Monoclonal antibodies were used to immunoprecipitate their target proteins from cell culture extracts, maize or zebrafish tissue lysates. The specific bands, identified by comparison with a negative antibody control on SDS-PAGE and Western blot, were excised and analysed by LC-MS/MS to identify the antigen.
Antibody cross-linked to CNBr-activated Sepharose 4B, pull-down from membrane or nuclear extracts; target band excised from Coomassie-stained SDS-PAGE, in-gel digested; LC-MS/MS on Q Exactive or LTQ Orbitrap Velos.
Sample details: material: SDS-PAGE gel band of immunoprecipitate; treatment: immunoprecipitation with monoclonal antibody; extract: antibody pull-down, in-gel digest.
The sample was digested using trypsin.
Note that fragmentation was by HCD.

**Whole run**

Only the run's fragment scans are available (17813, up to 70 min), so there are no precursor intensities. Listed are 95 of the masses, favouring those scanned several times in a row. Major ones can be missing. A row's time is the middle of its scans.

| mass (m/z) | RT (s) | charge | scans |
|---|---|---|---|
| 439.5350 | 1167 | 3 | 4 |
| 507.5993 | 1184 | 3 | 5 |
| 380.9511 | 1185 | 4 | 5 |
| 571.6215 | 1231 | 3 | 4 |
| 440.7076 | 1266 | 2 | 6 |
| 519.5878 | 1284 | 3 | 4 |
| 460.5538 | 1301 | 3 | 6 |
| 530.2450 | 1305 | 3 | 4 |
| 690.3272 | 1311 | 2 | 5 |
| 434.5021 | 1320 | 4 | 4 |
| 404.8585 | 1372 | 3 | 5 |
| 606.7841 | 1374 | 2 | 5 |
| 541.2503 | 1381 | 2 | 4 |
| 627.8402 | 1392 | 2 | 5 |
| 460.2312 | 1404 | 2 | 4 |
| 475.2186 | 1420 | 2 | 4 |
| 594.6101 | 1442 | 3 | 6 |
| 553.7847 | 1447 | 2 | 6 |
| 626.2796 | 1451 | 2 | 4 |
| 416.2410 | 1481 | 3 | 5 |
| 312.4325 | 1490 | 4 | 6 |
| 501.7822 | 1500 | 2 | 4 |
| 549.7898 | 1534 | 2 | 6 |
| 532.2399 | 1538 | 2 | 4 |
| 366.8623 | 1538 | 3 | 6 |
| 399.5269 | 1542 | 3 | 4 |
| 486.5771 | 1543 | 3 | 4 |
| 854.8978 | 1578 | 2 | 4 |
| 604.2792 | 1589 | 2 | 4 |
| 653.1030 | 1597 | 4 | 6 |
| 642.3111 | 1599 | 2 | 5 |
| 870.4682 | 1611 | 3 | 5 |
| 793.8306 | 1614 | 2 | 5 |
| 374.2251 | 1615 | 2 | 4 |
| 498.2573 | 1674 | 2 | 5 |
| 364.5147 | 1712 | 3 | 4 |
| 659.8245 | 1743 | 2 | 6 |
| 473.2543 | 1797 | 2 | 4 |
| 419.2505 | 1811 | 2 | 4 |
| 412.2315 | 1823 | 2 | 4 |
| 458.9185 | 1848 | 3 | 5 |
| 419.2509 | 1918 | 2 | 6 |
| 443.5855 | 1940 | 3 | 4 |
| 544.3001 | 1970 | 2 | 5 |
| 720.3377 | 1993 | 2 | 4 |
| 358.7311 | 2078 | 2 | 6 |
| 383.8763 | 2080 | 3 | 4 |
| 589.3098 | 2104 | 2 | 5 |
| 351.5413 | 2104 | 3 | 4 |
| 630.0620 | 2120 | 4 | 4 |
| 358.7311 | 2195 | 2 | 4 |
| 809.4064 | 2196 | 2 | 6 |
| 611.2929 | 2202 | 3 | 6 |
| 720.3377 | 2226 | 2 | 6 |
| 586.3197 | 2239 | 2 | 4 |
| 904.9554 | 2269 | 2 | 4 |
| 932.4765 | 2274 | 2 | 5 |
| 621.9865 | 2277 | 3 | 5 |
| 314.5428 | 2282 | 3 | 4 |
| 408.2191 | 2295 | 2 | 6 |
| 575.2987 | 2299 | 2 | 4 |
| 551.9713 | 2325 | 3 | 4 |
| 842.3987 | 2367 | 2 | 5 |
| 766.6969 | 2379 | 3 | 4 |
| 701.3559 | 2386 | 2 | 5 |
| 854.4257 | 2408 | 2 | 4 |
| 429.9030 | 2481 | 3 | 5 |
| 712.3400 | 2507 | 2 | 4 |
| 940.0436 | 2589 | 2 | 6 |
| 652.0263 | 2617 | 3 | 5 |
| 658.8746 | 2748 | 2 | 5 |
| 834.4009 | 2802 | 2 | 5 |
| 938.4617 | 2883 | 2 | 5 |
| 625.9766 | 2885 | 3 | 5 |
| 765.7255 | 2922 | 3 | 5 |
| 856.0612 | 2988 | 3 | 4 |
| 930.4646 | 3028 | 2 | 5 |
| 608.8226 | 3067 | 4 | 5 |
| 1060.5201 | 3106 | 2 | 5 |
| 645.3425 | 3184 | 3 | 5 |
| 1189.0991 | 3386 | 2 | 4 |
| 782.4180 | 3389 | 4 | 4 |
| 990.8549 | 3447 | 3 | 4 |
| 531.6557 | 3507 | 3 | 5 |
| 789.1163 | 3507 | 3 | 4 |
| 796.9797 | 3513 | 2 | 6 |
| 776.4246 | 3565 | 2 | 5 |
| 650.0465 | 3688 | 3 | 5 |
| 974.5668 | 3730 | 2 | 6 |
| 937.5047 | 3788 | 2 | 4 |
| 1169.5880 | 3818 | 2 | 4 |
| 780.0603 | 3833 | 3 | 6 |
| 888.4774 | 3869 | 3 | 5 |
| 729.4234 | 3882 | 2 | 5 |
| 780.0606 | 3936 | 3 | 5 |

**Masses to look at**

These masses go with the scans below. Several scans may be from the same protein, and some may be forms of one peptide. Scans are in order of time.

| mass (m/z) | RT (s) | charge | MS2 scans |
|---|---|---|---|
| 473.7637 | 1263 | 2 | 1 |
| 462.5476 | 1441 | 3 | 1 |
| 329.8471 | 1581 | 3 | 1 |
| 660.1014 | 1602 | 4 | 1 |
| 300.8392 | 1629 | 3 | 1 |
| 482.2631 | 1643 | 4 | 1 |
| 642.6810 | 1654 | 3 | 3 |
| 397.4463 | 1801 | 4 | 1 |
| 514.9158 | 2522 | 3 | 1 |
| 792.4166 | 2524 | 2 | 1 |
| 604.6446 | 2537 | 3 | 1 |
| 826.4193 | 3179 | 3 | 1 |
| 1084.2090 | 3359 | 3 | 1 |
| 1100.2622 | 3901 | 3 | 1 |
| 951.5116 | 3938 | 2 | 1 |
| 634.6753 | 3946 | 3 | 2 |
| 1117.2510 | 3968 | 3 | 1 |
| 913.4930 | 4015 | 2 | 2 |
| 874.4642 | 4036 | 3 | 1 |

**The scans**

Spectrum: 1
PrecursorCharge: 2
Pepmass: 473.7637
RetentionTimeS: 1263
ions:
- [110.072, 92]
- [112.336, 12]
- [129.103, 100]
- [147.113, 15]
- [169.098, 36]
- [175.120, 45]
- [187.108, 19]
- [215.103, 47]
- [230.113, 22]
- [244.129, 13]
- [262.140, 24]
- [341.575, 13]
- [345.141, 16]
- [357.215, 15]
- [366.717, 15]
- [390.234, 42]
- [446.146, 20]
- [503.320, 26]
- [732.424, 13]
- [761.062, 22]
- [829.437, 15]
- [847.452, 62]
Fragment ions:
| m/z | ion |
|---|---|
| 147.113 | y1 +K |
| 262.140 | y2 +D |
| 390.234 | y3 +K |
| 503.320 | y4 +I |
| 732.424 | y6 +TQ |
| 366.717 | y6++ |
| 847.452 | y7 +D |
| 215.103 | b2 +VD |
| 129.103 | y1-H2O |
| 244.129 | y2-H2O |
| 829.437 | y7-H2O |
| 187.108 | a2 |
| 230.113 | internal-TQ |
| 345.141 | internal-DTQ |
| 357.215 | internal-IKD |
Likeliest peptide: VDTQIKDK, 99%
Source protein: Iron-sulfur clusters transporter ABCB7, mitochondrial (ABCB7, O75027, Homo sapiens)

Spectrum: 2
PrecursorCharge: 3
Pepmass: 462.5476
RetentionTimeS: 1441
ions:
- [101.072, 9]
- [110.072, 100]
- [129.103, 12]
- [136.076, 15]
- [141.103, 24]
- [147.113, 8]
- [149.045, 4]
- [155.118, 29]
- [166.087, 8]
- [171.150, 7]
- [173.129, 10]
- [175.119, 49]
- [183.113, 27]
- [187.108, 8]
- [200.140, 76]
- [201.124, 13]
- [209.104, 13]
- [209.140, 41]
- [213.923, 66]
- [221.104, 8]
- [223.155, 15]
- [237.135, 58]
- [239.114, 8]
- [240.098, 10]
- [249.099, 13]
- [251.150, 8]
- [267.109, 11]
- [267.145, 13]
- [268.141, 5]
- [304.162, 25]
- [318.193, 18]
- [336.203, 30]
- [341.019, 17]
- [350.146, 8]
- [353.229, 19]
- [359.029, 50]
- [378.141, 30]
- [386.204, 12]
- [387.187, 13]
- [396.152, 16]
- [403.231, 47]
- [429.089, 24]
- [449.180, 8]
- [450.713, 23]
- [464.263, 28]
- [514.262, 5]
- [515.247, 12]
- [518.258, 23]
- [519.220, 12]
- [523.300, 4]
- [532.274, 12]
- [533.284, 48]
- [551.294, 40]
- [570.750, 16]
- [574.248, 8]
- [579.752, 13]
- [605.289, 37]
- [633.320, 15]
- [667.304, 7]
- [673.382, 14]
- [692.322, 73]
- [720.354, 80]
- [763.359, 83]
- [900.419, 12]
Fragment ions:
| m/z | ion |
|---|---|
| 175.119 | y1 +R |
| 304.162 | y2 +E |
| 403.231 | y3 +V |
| 518.258 | y4 +D |
| 605.289 | y5 +S |
| 692.322 | y6 +S |
| 763.359 | y7 +A |
| 900.419 | y8 +H |
| 450.713 | y8++ |
| 579.752 | y10++ +EE |
| 386.204 | y3-NH3 |
| 570.750 | y10-H2O++ |
| 200.140 | a2 |
| 378.141 | internal-EEH-H2O |
| 396.152 | internal-EEH |
| 110.072 | imm. H |
Likeliest peptide: NIEEHASSDVER, 99%
Source protein: Ras-related protein Rab-8B (RAB8B, Q92930, Homo sapiens)
Further peaks fit a co-eluting peptide: HVVQSISTQQEK (3+), giving y1 147.113, b2 237.135, b3 336.203, b4 464.263, y4 532.274, b5 551.294, y5 633.320, y6 720.354

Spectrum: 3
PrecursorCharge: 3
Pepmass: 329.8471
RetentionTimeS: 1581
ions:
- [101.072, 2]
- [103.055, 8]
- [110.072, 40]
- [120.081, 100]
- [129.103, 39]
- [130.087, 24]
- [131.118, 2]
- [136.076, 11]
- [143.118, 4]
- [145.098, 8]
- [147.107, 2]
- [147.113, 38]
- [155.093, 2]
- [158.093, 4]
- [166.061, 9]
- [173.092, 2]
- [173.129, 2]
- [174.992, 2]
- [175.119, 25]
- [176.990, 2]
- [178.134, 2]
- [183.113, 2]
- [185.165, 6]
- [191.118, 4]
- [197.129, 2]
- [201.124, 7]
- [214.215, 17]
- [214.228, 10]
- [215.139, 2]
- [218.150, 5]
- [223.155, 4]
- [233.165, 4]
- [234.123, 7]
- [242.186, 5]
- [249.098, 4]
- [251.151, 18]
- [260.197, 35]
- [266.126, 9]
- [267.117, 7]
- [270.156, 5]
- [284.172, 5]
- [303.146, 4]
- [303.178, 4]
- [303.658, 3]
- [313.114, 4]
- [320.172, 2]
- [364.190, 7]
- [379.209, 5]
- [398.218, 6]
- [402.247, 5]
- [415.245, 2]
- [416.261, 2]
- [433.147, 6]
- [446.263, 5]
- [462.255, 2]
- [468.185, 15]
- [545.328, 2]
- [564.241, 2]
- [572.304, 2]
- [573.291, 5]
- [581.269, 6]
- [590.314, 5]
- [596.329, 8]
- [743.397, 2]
Fragment ions:
| m/z | ion |
|---|---|
| 147.113 | y1 +K |
| 260.197 | y2 +L |
| 462.255 | y4 +SD |
| 590.314 | y5 +Q |
| 364.190 | y6++ +H |
| 398.218 | b3 +FIH |
| 129.103 | y1-H2O |
| 130.087 | y1-NH3 |
| 242.186 | y2-H2O |
| 572.304 | y5-H2O |
| 573.291 | y5-NH3 |
| 233.165 | a2 |
| 223.155 | internal-IH-CO |
| 251.151 | internal-IH |
| 266.126 | internal-HQ |
| 379.209 | internal-IHQ |
| 468.185 | internal-HQSD |
| 101.072 | imm. Q |
| 110.072 | imm. H |
| 120.081 | imm. F |
Likeliest peptide: FIHQSDLK, 99%
Source protein: Multidrug resistance-associated protein 1 (ABCC1, P33527, Homo sapiens)

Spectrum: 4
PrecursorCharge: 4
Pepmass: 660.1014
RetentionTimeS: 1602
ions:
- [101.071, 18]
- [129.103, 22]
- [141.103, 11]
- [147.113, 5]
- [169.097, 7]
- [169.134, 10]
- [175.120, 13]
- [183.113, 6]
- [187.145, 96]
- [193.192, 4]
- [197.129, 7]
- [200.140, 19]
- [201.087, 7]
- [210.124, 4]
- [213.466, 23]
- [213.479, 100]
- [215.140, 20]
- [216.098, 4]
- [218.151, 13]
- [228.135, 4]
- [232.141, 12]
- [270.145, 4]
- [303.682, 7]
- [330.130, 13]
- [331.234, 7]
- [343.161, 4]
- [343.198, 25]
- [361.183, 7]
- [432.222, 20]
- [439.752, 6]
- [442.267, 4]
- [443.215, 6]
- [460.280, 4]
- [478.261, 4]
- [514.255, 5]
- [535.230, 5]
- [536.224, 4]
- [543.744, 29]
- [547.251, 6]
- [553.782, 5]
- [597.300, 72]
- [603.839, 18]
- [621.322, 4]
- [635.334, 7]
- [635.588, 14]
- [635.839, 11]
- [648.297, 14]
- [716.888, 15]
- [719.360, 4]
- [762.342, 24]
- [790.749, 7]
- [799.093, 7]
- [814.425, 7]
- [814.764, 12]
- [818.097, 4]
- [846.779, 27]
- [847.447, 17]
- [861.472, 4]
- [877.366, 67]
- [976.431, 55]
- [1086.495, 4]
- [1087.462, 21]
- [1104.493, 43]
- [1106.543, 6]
Fragment ions: none
Likeliest peptide: unknown

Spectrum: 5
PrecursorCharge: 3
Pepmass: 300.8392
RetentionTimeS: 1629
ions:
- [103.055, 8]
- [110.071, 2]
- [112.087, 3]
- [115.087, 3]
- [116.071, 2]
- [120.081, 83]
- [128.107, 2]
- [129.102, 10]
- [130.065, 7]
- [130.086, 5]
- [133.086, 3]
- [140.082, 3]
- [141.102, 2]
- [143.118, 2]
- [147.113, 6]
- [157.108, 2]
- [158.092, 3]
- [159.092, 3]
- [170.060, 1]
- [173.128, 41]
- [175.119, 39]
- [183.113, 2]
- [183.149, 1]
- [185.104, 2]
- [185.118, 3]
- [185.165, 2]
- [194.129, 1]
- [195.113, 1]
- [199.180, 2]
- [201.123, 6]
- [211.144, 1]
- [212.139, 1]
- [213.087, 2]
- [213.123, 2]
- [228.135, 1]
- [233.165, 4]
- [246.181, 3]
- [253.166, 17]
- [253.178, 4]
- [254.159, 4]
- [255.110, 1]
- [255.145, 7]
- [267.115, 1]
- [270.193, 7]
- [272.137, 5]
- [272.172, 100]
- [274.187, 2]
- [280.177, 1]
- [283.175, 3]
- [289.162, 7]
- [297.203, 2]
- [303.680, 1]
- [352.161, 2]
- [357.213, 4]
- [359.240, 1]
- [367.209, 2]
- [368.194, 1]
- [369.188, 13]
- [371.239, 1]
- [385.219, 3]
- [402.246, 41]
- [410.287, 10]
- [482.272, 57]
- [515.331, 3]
Fragment ions: none
Likeliest peptide: unknown

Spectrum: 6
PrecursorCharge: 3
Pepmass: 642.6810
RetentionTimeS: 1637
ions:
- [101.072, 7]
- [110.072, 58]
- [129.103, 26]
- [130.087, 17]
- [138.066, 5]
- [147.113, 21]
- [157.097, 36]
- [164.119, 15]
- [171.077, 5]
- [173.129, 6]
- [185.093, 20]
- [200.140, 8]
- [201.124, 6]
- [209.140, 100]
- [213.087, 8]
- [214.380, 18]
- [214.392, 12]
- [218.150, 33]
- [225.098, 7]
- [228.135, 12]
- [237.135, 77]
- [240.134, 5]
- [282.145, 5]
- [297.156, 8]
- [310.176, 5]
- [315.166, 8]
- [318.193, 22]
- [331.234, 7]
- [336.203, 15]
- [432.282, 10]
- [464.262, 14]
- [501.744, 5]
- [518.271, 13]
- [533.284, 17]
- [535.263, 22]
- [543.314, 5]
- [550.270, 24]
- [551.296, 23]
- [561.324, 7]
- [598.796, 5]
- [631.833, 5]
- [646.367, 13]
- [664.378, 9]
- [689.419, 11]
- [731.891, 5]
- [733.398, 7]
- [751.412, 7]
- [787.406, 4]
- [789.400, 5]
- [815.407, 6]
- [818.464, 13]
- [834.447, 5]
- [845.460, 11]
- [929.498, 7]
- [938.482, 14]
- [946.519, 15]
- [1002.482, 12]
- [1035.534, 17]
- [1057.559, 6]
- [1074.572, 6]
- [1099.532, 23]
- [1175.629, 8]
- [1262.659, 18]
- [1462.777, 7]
Fragment ions:
| m/z | ion |
|---|---|
| 147.113 | y1 +K |
| 218.150 | y2 +A |
| 331.234 | y3 +I |
| 432.282 | y4 +T |
| 561.324 | y5 +E |
| 689.419 | y6 +K |
| 818.464 | y7 +E |
| 946.519 | y8 +Q |
| 1074.572 | y9 +Q |
| 1175.629 | y10 +T |
| 1262.659 | y11 +S |
| 631.833 | y11++ |
| 1462.777 | y13 +SI |
| 731.891 | y13++ |
| 845.460 | y15++ +VQ |
| 237.135 | b2 +HV |
| 336.203 | b3 +V |
| 464.262 | b4 +Q |
| 551.296 | b5 +S |
| 664.378 | b6 +I |
| 751.412 | b7 +S |
| 129.103 | y1-H2O |
| 130.087 | y1-NH3 |
| 200.140 | y2-H2O |
| 201.124 | y2-NH3 |
| 543.314 | y5-H2O |
| 929.498 | y8-NH3 |
| 1057.559 | y9-NH3 |
| 787.406 | y14-NH3++ |
| 318.193 | b3-H2O |
| 533.284 | b5-H2O |
| 646.367 | b6-H2O |
| 733.398 | b7-H2O |
| 834.447 | b8-H2O |
| 789.400 | b14-H2O++ |
| 209.140 | a2 |
| 228.135 | internal-VQ |
| 297.156 | internal-VQS-H2O |
| 315.166 | internal-VQS |
| 101.072 | imm. Q |
| 110.072 | imm. H |
Likeliest peptide: HVVQSISTQQEKETIAK, 99%
Source protein: ATP synthase peripheral stalk subunit b, mitochondrial (ATP5PB, P24539, Homo sapiens)

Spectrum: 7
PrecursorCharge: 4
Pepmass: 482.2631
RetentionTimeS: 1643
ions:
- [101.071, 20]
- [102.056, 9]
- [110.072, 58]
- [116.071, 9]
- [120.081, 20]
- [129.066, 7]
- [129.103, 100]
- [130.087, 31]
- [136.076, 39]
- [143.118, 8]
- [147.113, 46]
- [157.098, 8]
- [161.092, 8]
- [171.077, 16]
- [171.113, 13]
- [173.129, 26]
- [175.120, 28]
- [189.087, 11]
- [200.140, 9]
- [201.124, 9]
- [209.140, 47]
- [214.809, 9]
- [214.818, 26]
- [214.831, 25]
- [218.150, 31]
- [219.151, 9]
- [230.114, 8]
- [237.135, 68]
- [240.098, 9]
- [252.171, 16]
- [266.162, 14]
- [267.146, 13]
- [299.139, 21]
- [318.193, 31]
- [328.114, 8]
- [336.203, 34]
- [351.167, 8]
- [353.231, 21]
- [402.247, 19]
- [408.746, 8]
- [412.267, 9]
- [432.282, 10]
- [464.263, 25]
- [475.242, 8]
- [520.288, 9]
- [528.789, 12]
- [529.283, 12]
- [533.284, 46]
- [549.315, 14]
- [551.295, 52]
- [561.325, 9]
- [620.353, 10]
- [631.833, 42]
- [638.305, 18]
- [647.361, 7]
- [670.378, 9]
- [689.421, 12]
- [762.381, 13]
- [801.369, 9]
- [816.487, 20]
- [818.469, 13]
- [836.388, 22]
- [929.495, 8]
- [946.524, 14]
The same neutral mass as scan 6, in a different charge state and at about the same time. The peaks in common include scan 6's y1, y2, y4, y5, y6, y7, y8 and y11++.
Fragment ions:
| m/z | ion |
|---|---|
| 147.113 | y1 +K |
| 218.150 | y2 +A |
| 432.282 | y4 +TI |
| 561.325 | y5 +E |
| 689.421 | y6 +K |
| 818.469 | y7 +E |
| 946.524 | y8 +Q |
| 631.833 | y11++ +STQ |
| 237.135 | b2 +HV |
| 336.203 | b3 +V |
| 464.263 | b4 +Q |
| 551.295 | b5 +S |
| 129.103 | y1-H2O |
| 130.087 | y1-NH3 |
| 200.140 | y2-H2O |
| 201.124 | y2-NH3 |
| 929.495 | y8-NH3 |
| 528.789 | y9-H2O++ |
| 529.283 | y9-NH3++ |
| 318.193 | b3-H2O |
| 533.284 | b5-H2O |
| 267.146 | b5-H2O++ |
| 209.140 | a2 |
| 161.092 | internal-ST-CO |
| 171.077 | internal-ST-H2O |
| 189.087 | internal-ST |
| 230.114 | internal-TQ |
| 101.071 | imm. Q |
| 102.056 | imm. E |
| 110.072 | imm. H |
Likeliest peptide: HVVQSISTQQEKETIAK, 99%
Source protein: ATP synthase peripheral stalk subunit b, mitochondrial (ATP5PB, P24539, Homo sapiens)

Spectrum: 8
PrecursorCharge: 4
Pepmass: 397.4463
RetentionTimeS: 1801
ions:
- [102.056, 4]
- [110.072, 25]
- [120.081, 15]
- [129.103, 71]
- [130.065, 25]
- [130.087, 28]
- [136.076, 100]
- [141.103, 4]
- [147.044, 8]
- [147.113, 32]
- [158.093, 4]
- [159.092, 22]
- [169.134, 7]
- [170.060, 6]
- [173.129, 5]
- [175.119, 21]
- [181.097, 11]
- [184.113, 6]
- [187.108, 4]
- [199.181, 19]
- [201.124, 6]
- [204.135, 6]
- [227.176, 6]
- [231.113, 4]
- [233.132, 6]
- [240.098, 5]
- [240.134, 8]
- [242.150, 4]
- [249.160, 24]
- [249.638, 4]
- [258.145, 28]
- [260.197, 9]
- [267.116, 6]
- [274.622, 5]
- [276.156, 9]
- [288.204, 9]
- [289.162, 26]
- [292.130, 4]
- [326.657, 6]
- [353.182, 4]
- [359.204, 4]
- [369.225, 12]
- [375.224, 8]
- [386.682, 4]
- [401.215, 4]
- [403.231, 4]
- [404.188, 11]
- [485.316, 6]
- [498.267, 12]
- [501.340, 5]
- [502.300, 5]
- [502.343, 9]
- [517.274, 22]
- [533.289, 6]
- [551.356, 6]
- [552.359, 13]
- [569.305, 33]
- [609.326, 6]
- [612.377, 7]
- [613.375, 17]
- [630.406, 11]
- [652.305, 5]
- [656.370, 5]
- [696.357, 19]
Fragment ions:
| m/z | ion |
|---|---|
| 147.113 | y1 +K |
| 276.156 | y2 +E |
| 375.224 | y3 +V |
| 258.145 | b2 +KE |
| 652.305 | b5 +QEH |
| 326.657 | b5++ |
| 267.116 | b6+++ +M(+15.99) |
| 129.103 | y1-H2O |
| 130.087 | y1-NH3 |
| 240.134 | b2-H2O |
| 102.056 | imm. E |
| 110.072 | imm. H |
| 159.092 | imm. W |
Likeliest peptide: KEQEHM(+15.99)INWVEK, 99%
Source protein: ATP synthase peripheral stalk subunit b, mitochondrial (ATP5PB, P24539, Homo sapiens)

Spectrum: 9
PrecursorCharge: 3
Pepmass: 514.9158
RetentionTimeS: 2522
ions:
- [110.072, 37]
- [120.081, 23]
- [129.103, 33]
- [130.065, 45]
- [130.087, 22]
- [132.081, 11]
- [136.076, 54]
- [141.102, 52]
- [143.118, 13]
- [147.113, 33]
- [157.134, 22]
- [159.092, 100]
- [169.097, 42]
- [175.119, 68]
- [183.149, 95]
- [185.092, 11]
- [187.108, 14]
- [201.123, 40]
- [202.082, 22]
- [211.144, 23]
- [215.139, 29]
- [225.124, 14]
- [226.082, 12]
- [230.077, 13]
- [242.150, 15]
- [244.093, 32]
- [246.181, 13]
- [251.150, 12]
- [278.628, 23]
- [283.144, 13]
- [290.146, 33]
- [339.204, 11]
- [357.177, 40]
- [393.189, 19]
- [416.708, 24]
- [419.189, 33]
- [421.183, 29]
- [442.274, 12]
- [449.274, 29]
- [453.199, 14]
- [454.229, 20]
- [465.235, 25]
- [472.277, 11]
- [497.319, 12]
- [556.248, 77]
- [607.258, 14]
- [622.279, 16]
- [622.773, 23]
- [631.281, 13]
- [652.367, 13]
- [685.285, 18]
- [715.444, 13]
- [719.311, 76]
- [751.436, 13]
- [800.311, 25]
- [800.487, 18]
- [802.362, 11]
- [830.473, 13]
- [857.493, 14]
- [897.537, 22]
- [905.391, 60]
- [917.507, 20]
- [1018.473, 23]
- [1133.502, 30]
Fragment ions:
| m/z | ion |
|---|---|
| 175.119 | y1 +R |
| 290.146 | y2 +D |
| 419.189 | y3 +E |
| 556.248 | y4 +H |
| 278.628 | y4++ |
| 719.311 | y5 +Y |
| 905.391 | y6 +W |
| 453.199 | y6++ |
| 1018.473 | y7 +I |
| 1133.502 | y8 +D |
| 631.281 | y9++ +Q |
| 169.097 | b2 +AP |
| 622.279 | y9-H2O++ |
| 622.773 | y9-NH3++ |
| 141.102 | a2 |
| 183.149 | internal-PI-CO |
| 211.144 | internal-PI |
| 242.150 | internal-IQ |
| 244.093 | internal-QD |
| 339.204 | internal-PIQ |
| 357.177 | internal-IQD |
| 454.229 | internal-PIQD |
| 110.072 | imm. H |
| 136.076 | imm. Y |
| 159.092 | imm. W |
Likeliest peptide: APIQDIWYHEDR, 99%
Source protein: Small ribosomal subunit protein mS23 (MRPS23, Q9Y3D9, Homo sapiens)

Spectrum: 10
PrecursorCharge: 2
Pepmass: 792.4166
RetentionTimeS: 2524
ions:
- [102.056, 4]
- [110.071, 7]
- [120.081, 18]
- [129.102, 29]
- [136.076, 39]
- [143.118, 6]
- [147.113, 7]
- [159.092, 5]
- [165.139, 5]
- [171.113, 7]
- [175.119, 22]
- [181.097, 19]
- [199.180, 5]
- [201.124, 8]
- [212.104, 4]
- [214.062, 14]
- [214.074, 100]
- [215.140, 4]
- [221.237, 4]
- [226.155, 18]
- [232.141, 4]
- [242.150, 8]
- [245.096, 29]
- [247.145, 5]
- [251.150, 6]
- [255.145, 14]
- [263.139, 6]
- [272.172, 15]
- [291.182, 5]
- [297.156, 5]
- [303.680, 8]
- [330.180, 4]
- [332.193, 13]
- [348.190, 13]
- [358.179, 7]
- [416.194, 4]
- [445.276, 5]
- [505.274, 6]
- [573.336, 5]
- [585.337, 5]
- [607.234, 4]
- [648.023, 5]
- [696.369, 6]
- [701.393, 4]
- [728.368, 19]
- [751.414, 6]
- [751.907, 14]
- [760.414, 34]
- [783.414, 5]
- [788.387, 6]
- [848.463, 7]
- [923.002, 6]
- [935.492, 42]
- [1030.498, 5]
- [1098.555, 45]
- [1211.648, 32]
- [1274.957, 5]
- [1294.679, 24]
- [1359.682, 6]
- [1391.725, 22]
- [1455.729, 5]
Fragment ions:
| m/z | ion |
|---|---|
| 175.119 | y1 +R |
| 272.172 | y2 +P |
| 573.336 | y5 +TSL |
| 701.393 | y6 +Q |
| 848.463 | y7 +F |
| 935.492 | y8 +S |
| 1098.555 | y9 +Y |
| 1211.648 | y10 +L |
| 1455.729 | y12 +PM(+15.99) |
| 728.368 | y12++ |
| 226.155 | b2 +KP |
| 255.145 | y2-NH3 |
| 1294.679 | y11-CH4SO |
| 1391.725 | y12-CH4SO |
| 696.369 | y12-CH4SO++ |
| 585.337 | b5-CH4SO |
| 760.414 | precursor-CH4SO++ |
| 783.414 | precursor-H2O++ |
| 201.124 | internal-SL |
| 245.096 | internal-PM(+15.99) |
| 358.179 | internal-PM(+15.99)L |
| 120.081 | imm. F |
| 136.076 | imm. Y |
Likeliest peptide: KPM(+15.99)LYSFQTSLPR, 99%
Source protein: Carnitine O-palmitoyltransferase 1, liver isoform (CPT1A, P50416, Homo sapiens)

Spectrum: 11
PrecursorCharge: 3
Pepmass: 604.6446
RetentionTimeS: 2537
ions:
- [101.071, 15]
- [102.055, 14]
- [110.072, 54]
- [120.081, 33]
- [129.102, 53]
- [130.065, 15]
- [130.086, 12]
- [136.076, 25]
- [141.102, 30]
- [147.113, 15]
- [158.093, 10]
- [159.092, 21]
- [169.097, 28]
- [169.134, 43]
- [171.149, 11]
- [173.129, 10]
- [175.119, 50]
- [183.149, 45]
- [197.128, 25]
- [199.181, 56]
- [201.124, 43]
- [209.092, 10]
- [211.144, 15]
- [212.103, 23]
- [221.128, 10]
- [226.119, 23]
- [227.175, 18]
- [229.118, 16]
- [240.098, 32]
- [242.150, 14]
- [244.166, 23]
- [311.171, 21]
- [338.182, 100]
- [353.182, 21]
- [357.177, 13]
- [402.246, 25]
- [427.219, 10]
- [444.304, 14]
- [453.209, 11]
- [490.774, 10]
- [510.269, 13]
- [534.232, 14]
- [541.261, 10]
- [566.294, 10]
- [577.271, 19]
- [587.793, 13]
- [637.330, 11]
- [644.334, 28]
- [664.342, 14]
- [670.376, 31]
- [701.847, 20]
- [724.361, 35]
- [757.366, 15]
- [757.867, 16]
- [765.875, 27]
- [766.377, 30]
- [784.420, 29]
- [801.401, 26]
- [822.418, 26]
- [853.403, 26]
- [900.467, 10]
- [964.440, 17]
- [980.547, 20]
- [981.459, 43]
Against scan 9, this peptide measures about 269.19 Da heavier. Recurring here: scan 9's b2 and y1. Shifted by that mass, divided by the ion's charge: that scan's y6++ to 587.793 (y8++ here), y9++ to 765.875 (y11++ here).
Fragment ions:
| m/z | ion |
|---|---|
| 175.119 | y1 +R |
| 444.304 | y3 +RI |
| 587.793 | y8++ |
| 644.334 | y9++ +I |
| 701.847 | y10++ +D |
| 765.875 | y11++ +Q |
| 822.418 | y12++ +I |
| 169.097 | b2 +AP |
| 158.093 | y1-NH3 |
| 757.366 | y11-NH3++ |
| 141.102 | a2 |
| 357.177 | internal-IQD |
| 101.071 | imm. Q |
| 102.055 | imm. E |
| 110.072 | imm. H |
| 136.076 | imm. Y |
| 159.092 | imm. W |
| 757.867 | y11-NH3++ isotope |
| 766.377 | y11++ isotope |
Likeliest peptide: APIQDIWYHEDRIR, 99%
Source protein: Small ribosomal subunit protein mS23 (MRPS23, Q9Y3D9, Homo sapiens)

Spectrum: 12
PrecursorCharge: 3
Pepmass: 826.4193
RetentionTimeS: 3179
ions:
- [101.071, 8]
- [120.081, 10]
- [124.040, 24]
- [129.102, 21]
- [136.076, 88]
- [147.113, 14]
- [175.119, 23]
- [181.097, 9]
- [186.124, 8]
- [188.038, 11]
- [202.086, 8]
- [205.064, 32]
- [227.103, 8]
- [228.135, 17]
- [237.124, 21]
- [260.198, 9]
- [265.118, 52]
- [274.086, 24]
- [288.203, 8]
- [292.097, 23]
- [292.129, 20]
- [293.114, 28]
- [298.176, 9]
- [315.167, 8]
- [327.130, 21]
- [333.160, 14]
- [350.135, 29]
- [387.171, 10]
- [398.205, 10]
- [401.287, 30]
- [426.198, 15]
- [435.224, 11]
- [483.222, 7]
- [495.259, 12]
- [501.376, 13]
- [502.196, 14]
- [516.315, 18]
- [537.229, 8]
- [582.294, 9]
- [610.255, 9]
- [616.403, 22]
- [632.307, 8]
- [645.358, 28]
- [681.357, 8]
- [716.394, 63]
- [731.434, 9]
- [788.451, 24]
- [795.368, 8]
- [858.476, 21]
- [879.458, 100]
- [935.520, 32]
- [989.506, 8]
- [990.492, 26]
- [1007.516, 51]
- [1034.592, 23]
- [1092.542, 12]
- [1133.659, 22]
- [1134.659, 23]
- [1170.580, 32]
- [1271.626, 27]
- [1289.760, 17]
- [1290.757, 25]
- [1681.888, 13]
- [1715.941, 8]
Fragment ions: none
Likeliest peptide: unknown

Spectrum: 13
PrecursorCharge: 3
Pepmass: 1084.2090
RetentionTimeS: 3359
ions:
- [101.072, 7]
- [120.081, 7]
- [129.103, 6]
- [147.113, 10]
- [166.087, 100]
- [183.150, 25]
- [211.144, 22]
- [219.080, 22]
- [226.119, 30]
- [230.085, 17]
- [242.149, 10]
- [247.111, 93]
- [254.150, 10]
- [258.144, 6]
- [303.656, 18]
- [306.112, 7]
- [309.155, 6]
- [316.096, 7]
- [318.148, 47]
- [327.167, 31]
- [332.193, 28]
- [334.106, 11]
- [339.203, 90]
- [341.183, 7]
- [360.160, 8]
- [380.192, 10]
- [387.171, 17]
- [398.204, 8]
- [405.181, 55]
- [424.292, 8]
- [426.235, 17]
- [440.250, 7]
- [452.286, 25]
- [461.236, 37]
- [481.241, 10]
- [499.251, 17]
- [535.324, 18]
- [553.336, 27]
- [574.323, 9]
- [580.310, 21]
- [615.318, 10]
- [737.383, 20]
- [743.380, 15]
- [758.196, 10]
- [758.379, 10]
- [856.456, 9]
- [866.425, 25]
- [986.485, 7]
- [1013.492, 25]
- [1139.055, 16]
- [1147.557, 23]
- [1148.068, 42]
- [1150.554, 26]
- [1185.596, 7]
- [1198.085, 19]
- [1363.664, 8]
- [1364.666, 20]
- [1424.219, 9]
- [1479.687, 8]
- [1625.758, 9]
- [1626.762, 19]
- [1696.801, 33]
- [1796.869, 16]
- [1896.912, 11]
Fragment ions:
| m/z | ion |
|---|---|
| 147.113 | y1 +K |
| 332.193 | y3 +GQ |
| 461.236 | y4 +E |
| 574.323 | y5 +I |
| 737.383 | y6 +Y |
| 866.425 | y7 +E |
| 1013.492 | y8 +F |
| 1150.554 | y9 +H |
| 1363.664 | y11 +NV |
| 1625.758 | y13 +FD |
| 1696.801 | y14 +A |
| 1896.912 | y16 +TV |
| 1147.557 | y20++ |
| 1198.085 | y21++ +T |
| 247.111 | b2 +VM(+15.99) |
| 318.148 | b3 +A |
| 405.181 | b4 +S |
| 615.318 | b6 +PL |
| 743.380 | b7 +Q |
| 856.456 | b8 +I |
| 129.103 | y1-H2O |
| 258.144 | y2-NH3 |
| 1139.055 | y20-NH3++ |
| 254.150 | b3-CH4SO |
| 341.183 | b4-CH4SO |
| 387.171 | b4-H2O |
| 183.150 | internal-PL-CO |
| 211.144 | internal-PL |
| 219.080 | internal-M(+15.99)A |
| 226.119 | internal-PQ |
| 242.149 | internal-LQ |
| 306.112 | internal-M(+15.99)AS |
| 309.155 | internal-TPQ-H2O |
| 327.167 | internal-TPQ |
| 339.203 | internal-PLQ |
| 398.204 | internal-PQTA |
| 426.235 | internal-SPLQ |
| 440.250 | internal-QITP |
| 452.286 | internal-PLQI |
| 499.251 | internal-PQTAT |
| 553.336 | internal-PLQIT |
| 101.072 | imm. Q |
| 120.081 | imm. F |
| 1148.068 | y20++ isotope |
Likeliest peptide: VM(+15.99)ASPLQITPQTATVAFDNVHFEYIEGQK, 99%
Source protein: Iron-sulfur clusters transporter ABCB7, mitochondrial (ABCB7, O75027, Homo sapiens)

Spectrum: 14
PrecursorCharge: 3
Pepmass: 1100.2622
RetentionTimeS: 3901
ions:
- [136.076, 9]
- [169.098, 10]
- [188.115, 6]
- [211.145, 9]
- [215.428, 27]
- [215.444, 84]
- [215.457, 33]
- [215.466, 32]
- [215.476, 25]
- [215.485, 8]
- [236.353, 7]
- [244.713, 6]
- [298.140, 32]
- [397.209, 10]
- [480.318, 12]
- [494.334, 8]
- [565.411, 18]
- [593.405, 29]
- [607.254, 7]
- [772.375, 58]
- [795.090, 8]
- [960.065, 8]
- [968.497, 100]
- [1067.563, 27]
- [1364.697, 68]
Fragment ions:
| m/z | ion |
|---|---|
| 772.375 | y6 |
| 968.497 | y8 +PV |
| 1067.563 | y9 +V |
| 1364.697 | y12 +PAE |
| 480.318 | b5 |
| 593.405 | b6 +L |
| 565.411 | a6 |
| 169.098 | internal-PA |
| 211.145 | internal-PL |
| 298.140 | internal-EPA |
| 397.209 | internal-PAEV |
| 136.076 | imm. Y |
Likeliest peptide: LGVPLLPLTPAIYTGAVEEPAEVPVPEQGWR, 60%
Source protein: Malonate--CoA ligase ACSF3, mitochondrial (ACSF3, Q4G176, Homo sapiens), if the peptide is right

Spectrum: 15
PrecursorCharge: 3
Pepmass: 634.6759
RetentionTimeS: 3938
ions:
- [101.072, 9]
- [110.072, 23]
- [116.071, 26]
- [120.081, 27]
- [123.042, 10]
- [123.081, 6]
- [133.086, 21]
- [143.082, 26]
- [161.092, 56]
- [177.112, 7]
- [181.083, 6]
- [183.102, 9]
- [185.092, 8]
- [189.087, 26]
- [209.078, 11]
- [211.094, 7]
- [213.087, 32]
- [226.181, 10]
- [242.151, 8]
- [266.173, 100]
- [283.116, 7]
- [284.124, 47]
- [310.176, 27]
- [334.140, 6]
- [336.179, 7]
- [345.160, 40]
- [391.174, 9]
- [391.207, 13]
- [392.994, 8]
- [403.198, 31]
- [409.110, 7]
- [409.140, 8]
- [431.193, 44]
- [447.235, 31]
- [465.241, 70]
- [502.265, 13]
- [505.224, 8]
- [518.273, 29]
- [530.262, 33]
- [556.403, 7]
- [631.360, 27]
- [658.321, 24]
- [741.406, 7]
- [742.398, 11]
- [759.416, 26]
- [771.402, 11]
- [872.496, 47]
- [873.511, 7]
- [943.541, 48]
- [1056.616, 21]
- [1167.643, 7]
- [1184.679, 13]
Fragment ions:
| m/z | ion |
|---|---|
| 310.176 | y2 +YK |
| 447.235 | y3 +H |
| 518.273 | y4 +A |
| 631.360 | y5 +L |
| 759.416 | y6 +Q |
| 872.496 | y7 +L |
| 943.541 | y8 +A |
| 1056.616 | y9 +L |
| 1184.679 | y10 +Q |
| 189.087 | b2 +TS |
| 742.398 | y6-NH3 |
| 1167.643 | y10-NH3 |
| 161.092 | a2 |
| 284.124 | internal-PDA |
| 334.140 | internal-DAF |
| 431.193 | internal-PDAF |
| 530.262 | internal-PDAFV |
| 658.321 | internal-PDAFVQ |
| 101.072 | imm. Q |
| 110.072 | imm. H |
| 120.081 | imm. F |
Likeliest peptide: TSPDAFVQLALQLAHYK, 99%
Source protein: Carnitine O-palmitoyltransferase 1, liver isoform (CPT1A, P50416, Homo sapiens)

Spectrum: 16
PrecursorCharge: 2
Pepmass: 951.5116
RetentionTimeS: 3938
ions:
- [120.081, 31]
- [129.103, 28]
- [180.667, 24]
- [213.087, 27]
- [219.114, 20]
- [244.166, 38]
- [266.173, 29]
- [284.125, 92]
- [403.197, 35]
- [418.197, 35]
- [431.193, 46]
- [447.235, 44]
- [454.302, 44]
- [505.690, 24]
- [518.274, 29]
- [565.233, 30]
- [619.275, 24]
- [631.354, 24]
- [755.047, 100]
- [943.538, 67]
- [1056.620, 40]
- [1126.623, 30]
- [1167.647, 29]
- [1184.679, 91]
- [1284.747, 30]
The same neutral mass as scan 15, at another charge and at about the same time. The peaks in common include that scan's y3, y4, y5, y8, y9 and y10.
Fragment ions:
| m/z | ion |
|---|---|
| 447.235 | y3 +HYK |
| 518.274 | y4 +A |
| 631.354 | y5 +L |
| 943.538 | y8 +ALQ |
| 1056.620 | y9 +L |
| 1184.679 | y10 +Q |
| 619.275 | b6 |
| 129.103 | y1-H2O |
| 1167.647 | y10-NH3 |
| 284.125 | internal-PDA |
| 431.193 | internal-PDAF |
| 120.081 | imm. F |
Likeliest peptide: TSPDAFVQLALQLAHYK, 90%
Source protein: Carnitine O-palmitoyltransferase 1, liver isoform (CPT1A, P50416, Homo sapiens)

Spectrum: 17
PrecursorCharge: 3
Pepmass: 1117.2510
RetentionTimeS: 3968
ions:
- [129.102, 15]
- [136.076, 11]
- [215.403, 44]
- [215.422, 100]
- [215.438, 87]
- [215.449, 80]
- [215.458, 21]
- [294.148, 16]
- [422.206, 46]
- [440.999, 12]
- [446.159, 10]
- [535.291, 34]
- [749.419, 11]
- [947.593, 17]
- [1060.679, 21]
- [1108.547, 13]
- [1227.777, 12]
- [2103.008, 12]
Fragment ions:
| m/z | ion |
|---|---|
| 294.148 | y2 +M(+15.99)K |
| 422.206 | y4 +GA |
| 535.291 | y5 +L |
| 749.419 | y7 +TI |
| 1108.547 | y10 +TEE |
| 947.593 | b9 |
| 1060.679 | b10 +L |
| 129.102 | y1-H2O |
| 136.076 | imm. Y |
Likeliest peptide: AILKDPPVILYDEATSSLDSITEETILGAM(+15.99)K, 60%
Source protein: Iron-sulfur clusters transporter ABCB7, mitochondrial (ABCB7, O75027, Homo sapiens), if the peptide is right

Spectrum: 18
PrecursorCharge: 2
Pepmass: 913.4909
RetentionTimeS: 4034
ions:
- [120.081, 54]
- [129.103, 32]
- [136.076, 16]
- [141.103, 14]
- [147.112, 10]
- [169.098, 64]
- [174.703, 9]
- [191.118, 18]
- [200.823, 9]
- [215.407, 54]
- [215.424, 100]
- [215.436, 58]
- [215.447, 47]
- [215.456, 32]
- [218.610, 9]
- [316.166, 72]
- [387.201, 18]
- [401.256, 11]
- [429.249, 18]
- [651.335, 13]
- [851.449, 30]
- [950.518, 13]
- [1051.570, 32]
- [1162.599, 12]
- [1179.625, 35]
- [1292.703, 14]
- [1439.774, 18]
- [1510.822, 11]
Fragment ions:
| m/z | ion |
|---|---|
| 147.112 | y1 +K |
| 651.335 | y5 |
| 851.449 | y7 +SL |
| 950.518 | y8 +V |
| 1051.570 | y9 +T |
| 1179.625 | y10 +Q |
| 1292.703 | y11 +L |
| 1439.774 | y12 +F |
| 1510.822 | y13 +A |
| 316.166 | b3 +AFP |
| 387.201 | b4 +A |
| 129.103 | y1-H2O |
| 1162.599 | y10-NH3 |
| 191.118 | a2 |
| 141.103 | internal-PA-CO |
| 169.098 | internal-PA |
| 429.249 | internal-PAFL |
| 120.081 | imm. F |
Likeliest peptide: AFPAFLQTVSLEDFLK, 95%
Source protein: NADH dehydrogenase (ubiquinone) complex I, assembly factor 6 (NDUFAF6, Q330K2, Homo sapiens)

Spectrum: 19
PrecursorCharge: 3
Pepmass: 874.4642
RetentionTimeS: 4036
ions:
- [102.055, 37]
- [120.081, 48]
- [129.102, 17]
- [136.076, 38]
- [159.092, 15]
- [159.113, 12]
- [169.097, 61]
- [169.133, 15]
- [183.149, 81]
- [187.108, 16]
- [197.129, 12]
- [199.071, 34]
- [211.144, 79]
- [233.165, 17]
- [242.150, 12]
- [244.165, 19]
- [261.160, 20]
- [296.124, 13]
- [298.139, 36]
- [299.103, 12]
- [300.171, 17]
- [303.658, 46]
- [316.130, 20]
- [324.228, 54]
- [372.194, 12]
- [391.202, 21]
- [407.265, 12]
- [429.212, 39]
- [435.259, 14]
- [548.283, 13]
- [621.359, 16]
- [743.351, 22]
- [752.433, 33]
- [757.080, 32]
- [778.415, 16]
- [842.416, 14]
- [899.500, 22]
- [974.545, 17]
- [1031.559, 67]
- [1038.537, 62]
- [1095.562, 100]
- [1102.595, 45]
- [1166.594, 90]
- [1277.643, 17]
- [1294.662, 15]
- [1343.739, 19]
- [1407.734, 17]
Fragment ions:
| m/z | ion |
|---|---|
| 244.165 | y2 +PK |
| 391.202 | y3 +M(+15.99) |
| 743.351 | y6 +NTH |
| 842.416 | y7 +V |
| 1038.537 | y9 +PV |
| 1095.562 | y10 +G |
| 548.283 | y10++ |
| 1166.594 | y11 +A |
| 1294.662 | y12 +Q |
| 1407.734 | y13 +L |
| 187.108 | b2 +VS |
| 129.102 | y1-H2O |
| 778.415 | y7-CH4SO |
| 974.545 | y9-CH4SO |
| 1031.559 | y10-CH4SO |
| 1102.595 | y11-CH4SO |
| 1277.643 | y12-NH3 |
| 1343.739 | y13-CH4SO |
| 169.097 | b2-H2O |
| 298.139 | b3-H2O |
| 621.359 | b6-H2O |
| 159.113 | a2 |
| 169.133 | internal-PV-CO |
| 183.149 | internal-PL-CO |
| 197.129 | internal-PV |
| 211.144 | internal-PL |
| 233.165 | internal-LF-CO |
| 242.150 | internal-LQ |
| 261.160 | internal-LF |
| 300.171 | internal-LW |
| 316.130 | internal-WE |
| 324.228 | internal-PLL |
| 429.212 | internal-LWE |
| 752.433 | internal-PLLWEL |
| 102.055 | imm. E |
| 120.081 | imm. F |
| 159.092 | imm. W |
Likeliest peptide: VSEPLLWELFLQAGPVVNTHM(+15.99)PK, 90%
Source protein: Splicing factor 3B subunit 4 (SF3B4, Q15427, Homo sapiens)

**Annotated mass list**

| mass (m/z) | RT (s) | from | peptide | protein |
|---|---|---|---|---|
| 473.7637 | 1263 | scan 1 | VDTQIKDK | ABCB7 |
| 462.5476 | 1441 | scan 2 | NIEEHASSDVER | RAB8B |
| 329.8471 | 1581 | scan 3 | FIHQSDLK | ABCC1 |
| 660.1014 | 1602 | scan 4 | no label | - |
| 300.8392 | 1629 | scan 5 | no label | - |
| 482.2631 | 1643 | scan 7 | HVVQSISTQQEKETIAK | ATP5PB |
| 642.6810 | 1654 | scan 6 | HVVQSISTQQEKETIAK | ATP5PB |
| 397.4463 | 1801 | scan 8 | KEQEHM(+15.99)INWVEK | ATP5PB |
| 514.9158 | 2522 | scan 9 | APIQDIWYHEDR | MRPS23 |
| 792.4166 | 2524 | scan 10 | KPM(+15.99)LYSFQTSLPR | CPT1A |
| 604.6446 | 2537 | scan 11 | APIQDIWYHEDRIR | MRPS23 |
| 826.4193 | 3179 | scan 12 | no label | - |
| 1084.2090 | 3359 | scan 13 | VM(+15.99)ASPLQITPQTATVAFDNVHFEYIEGQK | ABCB7 |
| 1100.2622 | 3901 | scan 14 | LGVPLLPLTPAIYTGAVEEPAEVPVPEQGWR (uncertain) | ACSF3, if the peptide is right |
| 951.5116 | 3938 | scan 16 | TSPDAFVQLALQLAHYK | CPT1A |
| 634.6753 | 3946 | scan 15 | TSPDAFVQLALQLAHYK | CPT1A |
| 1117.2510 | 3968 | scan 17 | AILKDPPVILYDEATSSLDSITEETILGAM(+15.99)K (uncertain) | ABCB7, if the peptide is right |
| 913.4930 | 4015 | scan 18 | AFPAFLQTVSLEDFLK | NDUFAF6 |
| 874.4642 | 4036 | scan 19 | VSEPLLWELFLQAGPVVNTHM(+15.99)PK | SF3B4 |

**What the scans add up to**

- Scans 1 and 13: 2 peptides of Iron-sulfur clusters transporter ABCB7, mitochondrial (ABCB7, O75027, Homo sapiens). These scans cover residues 450-486 of its 752 residues. Scan 17 may belong here too.
- Scans 6, 7 and 8: 2 peptides of ATP synthase peripheral stalk subunit b, mitochondrial (ATP5PB, P24539, Homo sapiens). These scans cover residues 210-238 of its 256 residues.
- Scans 9 and 11: 2 peptides of Small ribosomal subunit protein mS23 (MRPS23, Q9Y3D9, Homo sapiens). These scans cover residues 58-71 of its 190 residues.
- Scans 10, 15 and 16: 2 peptides of Carnitine O-palmitoyltransferase 1, liver isoform (CPT1A, P50416, Homo sapiens). These scans cover residues 161-173 and 564-580 of its 773 residues.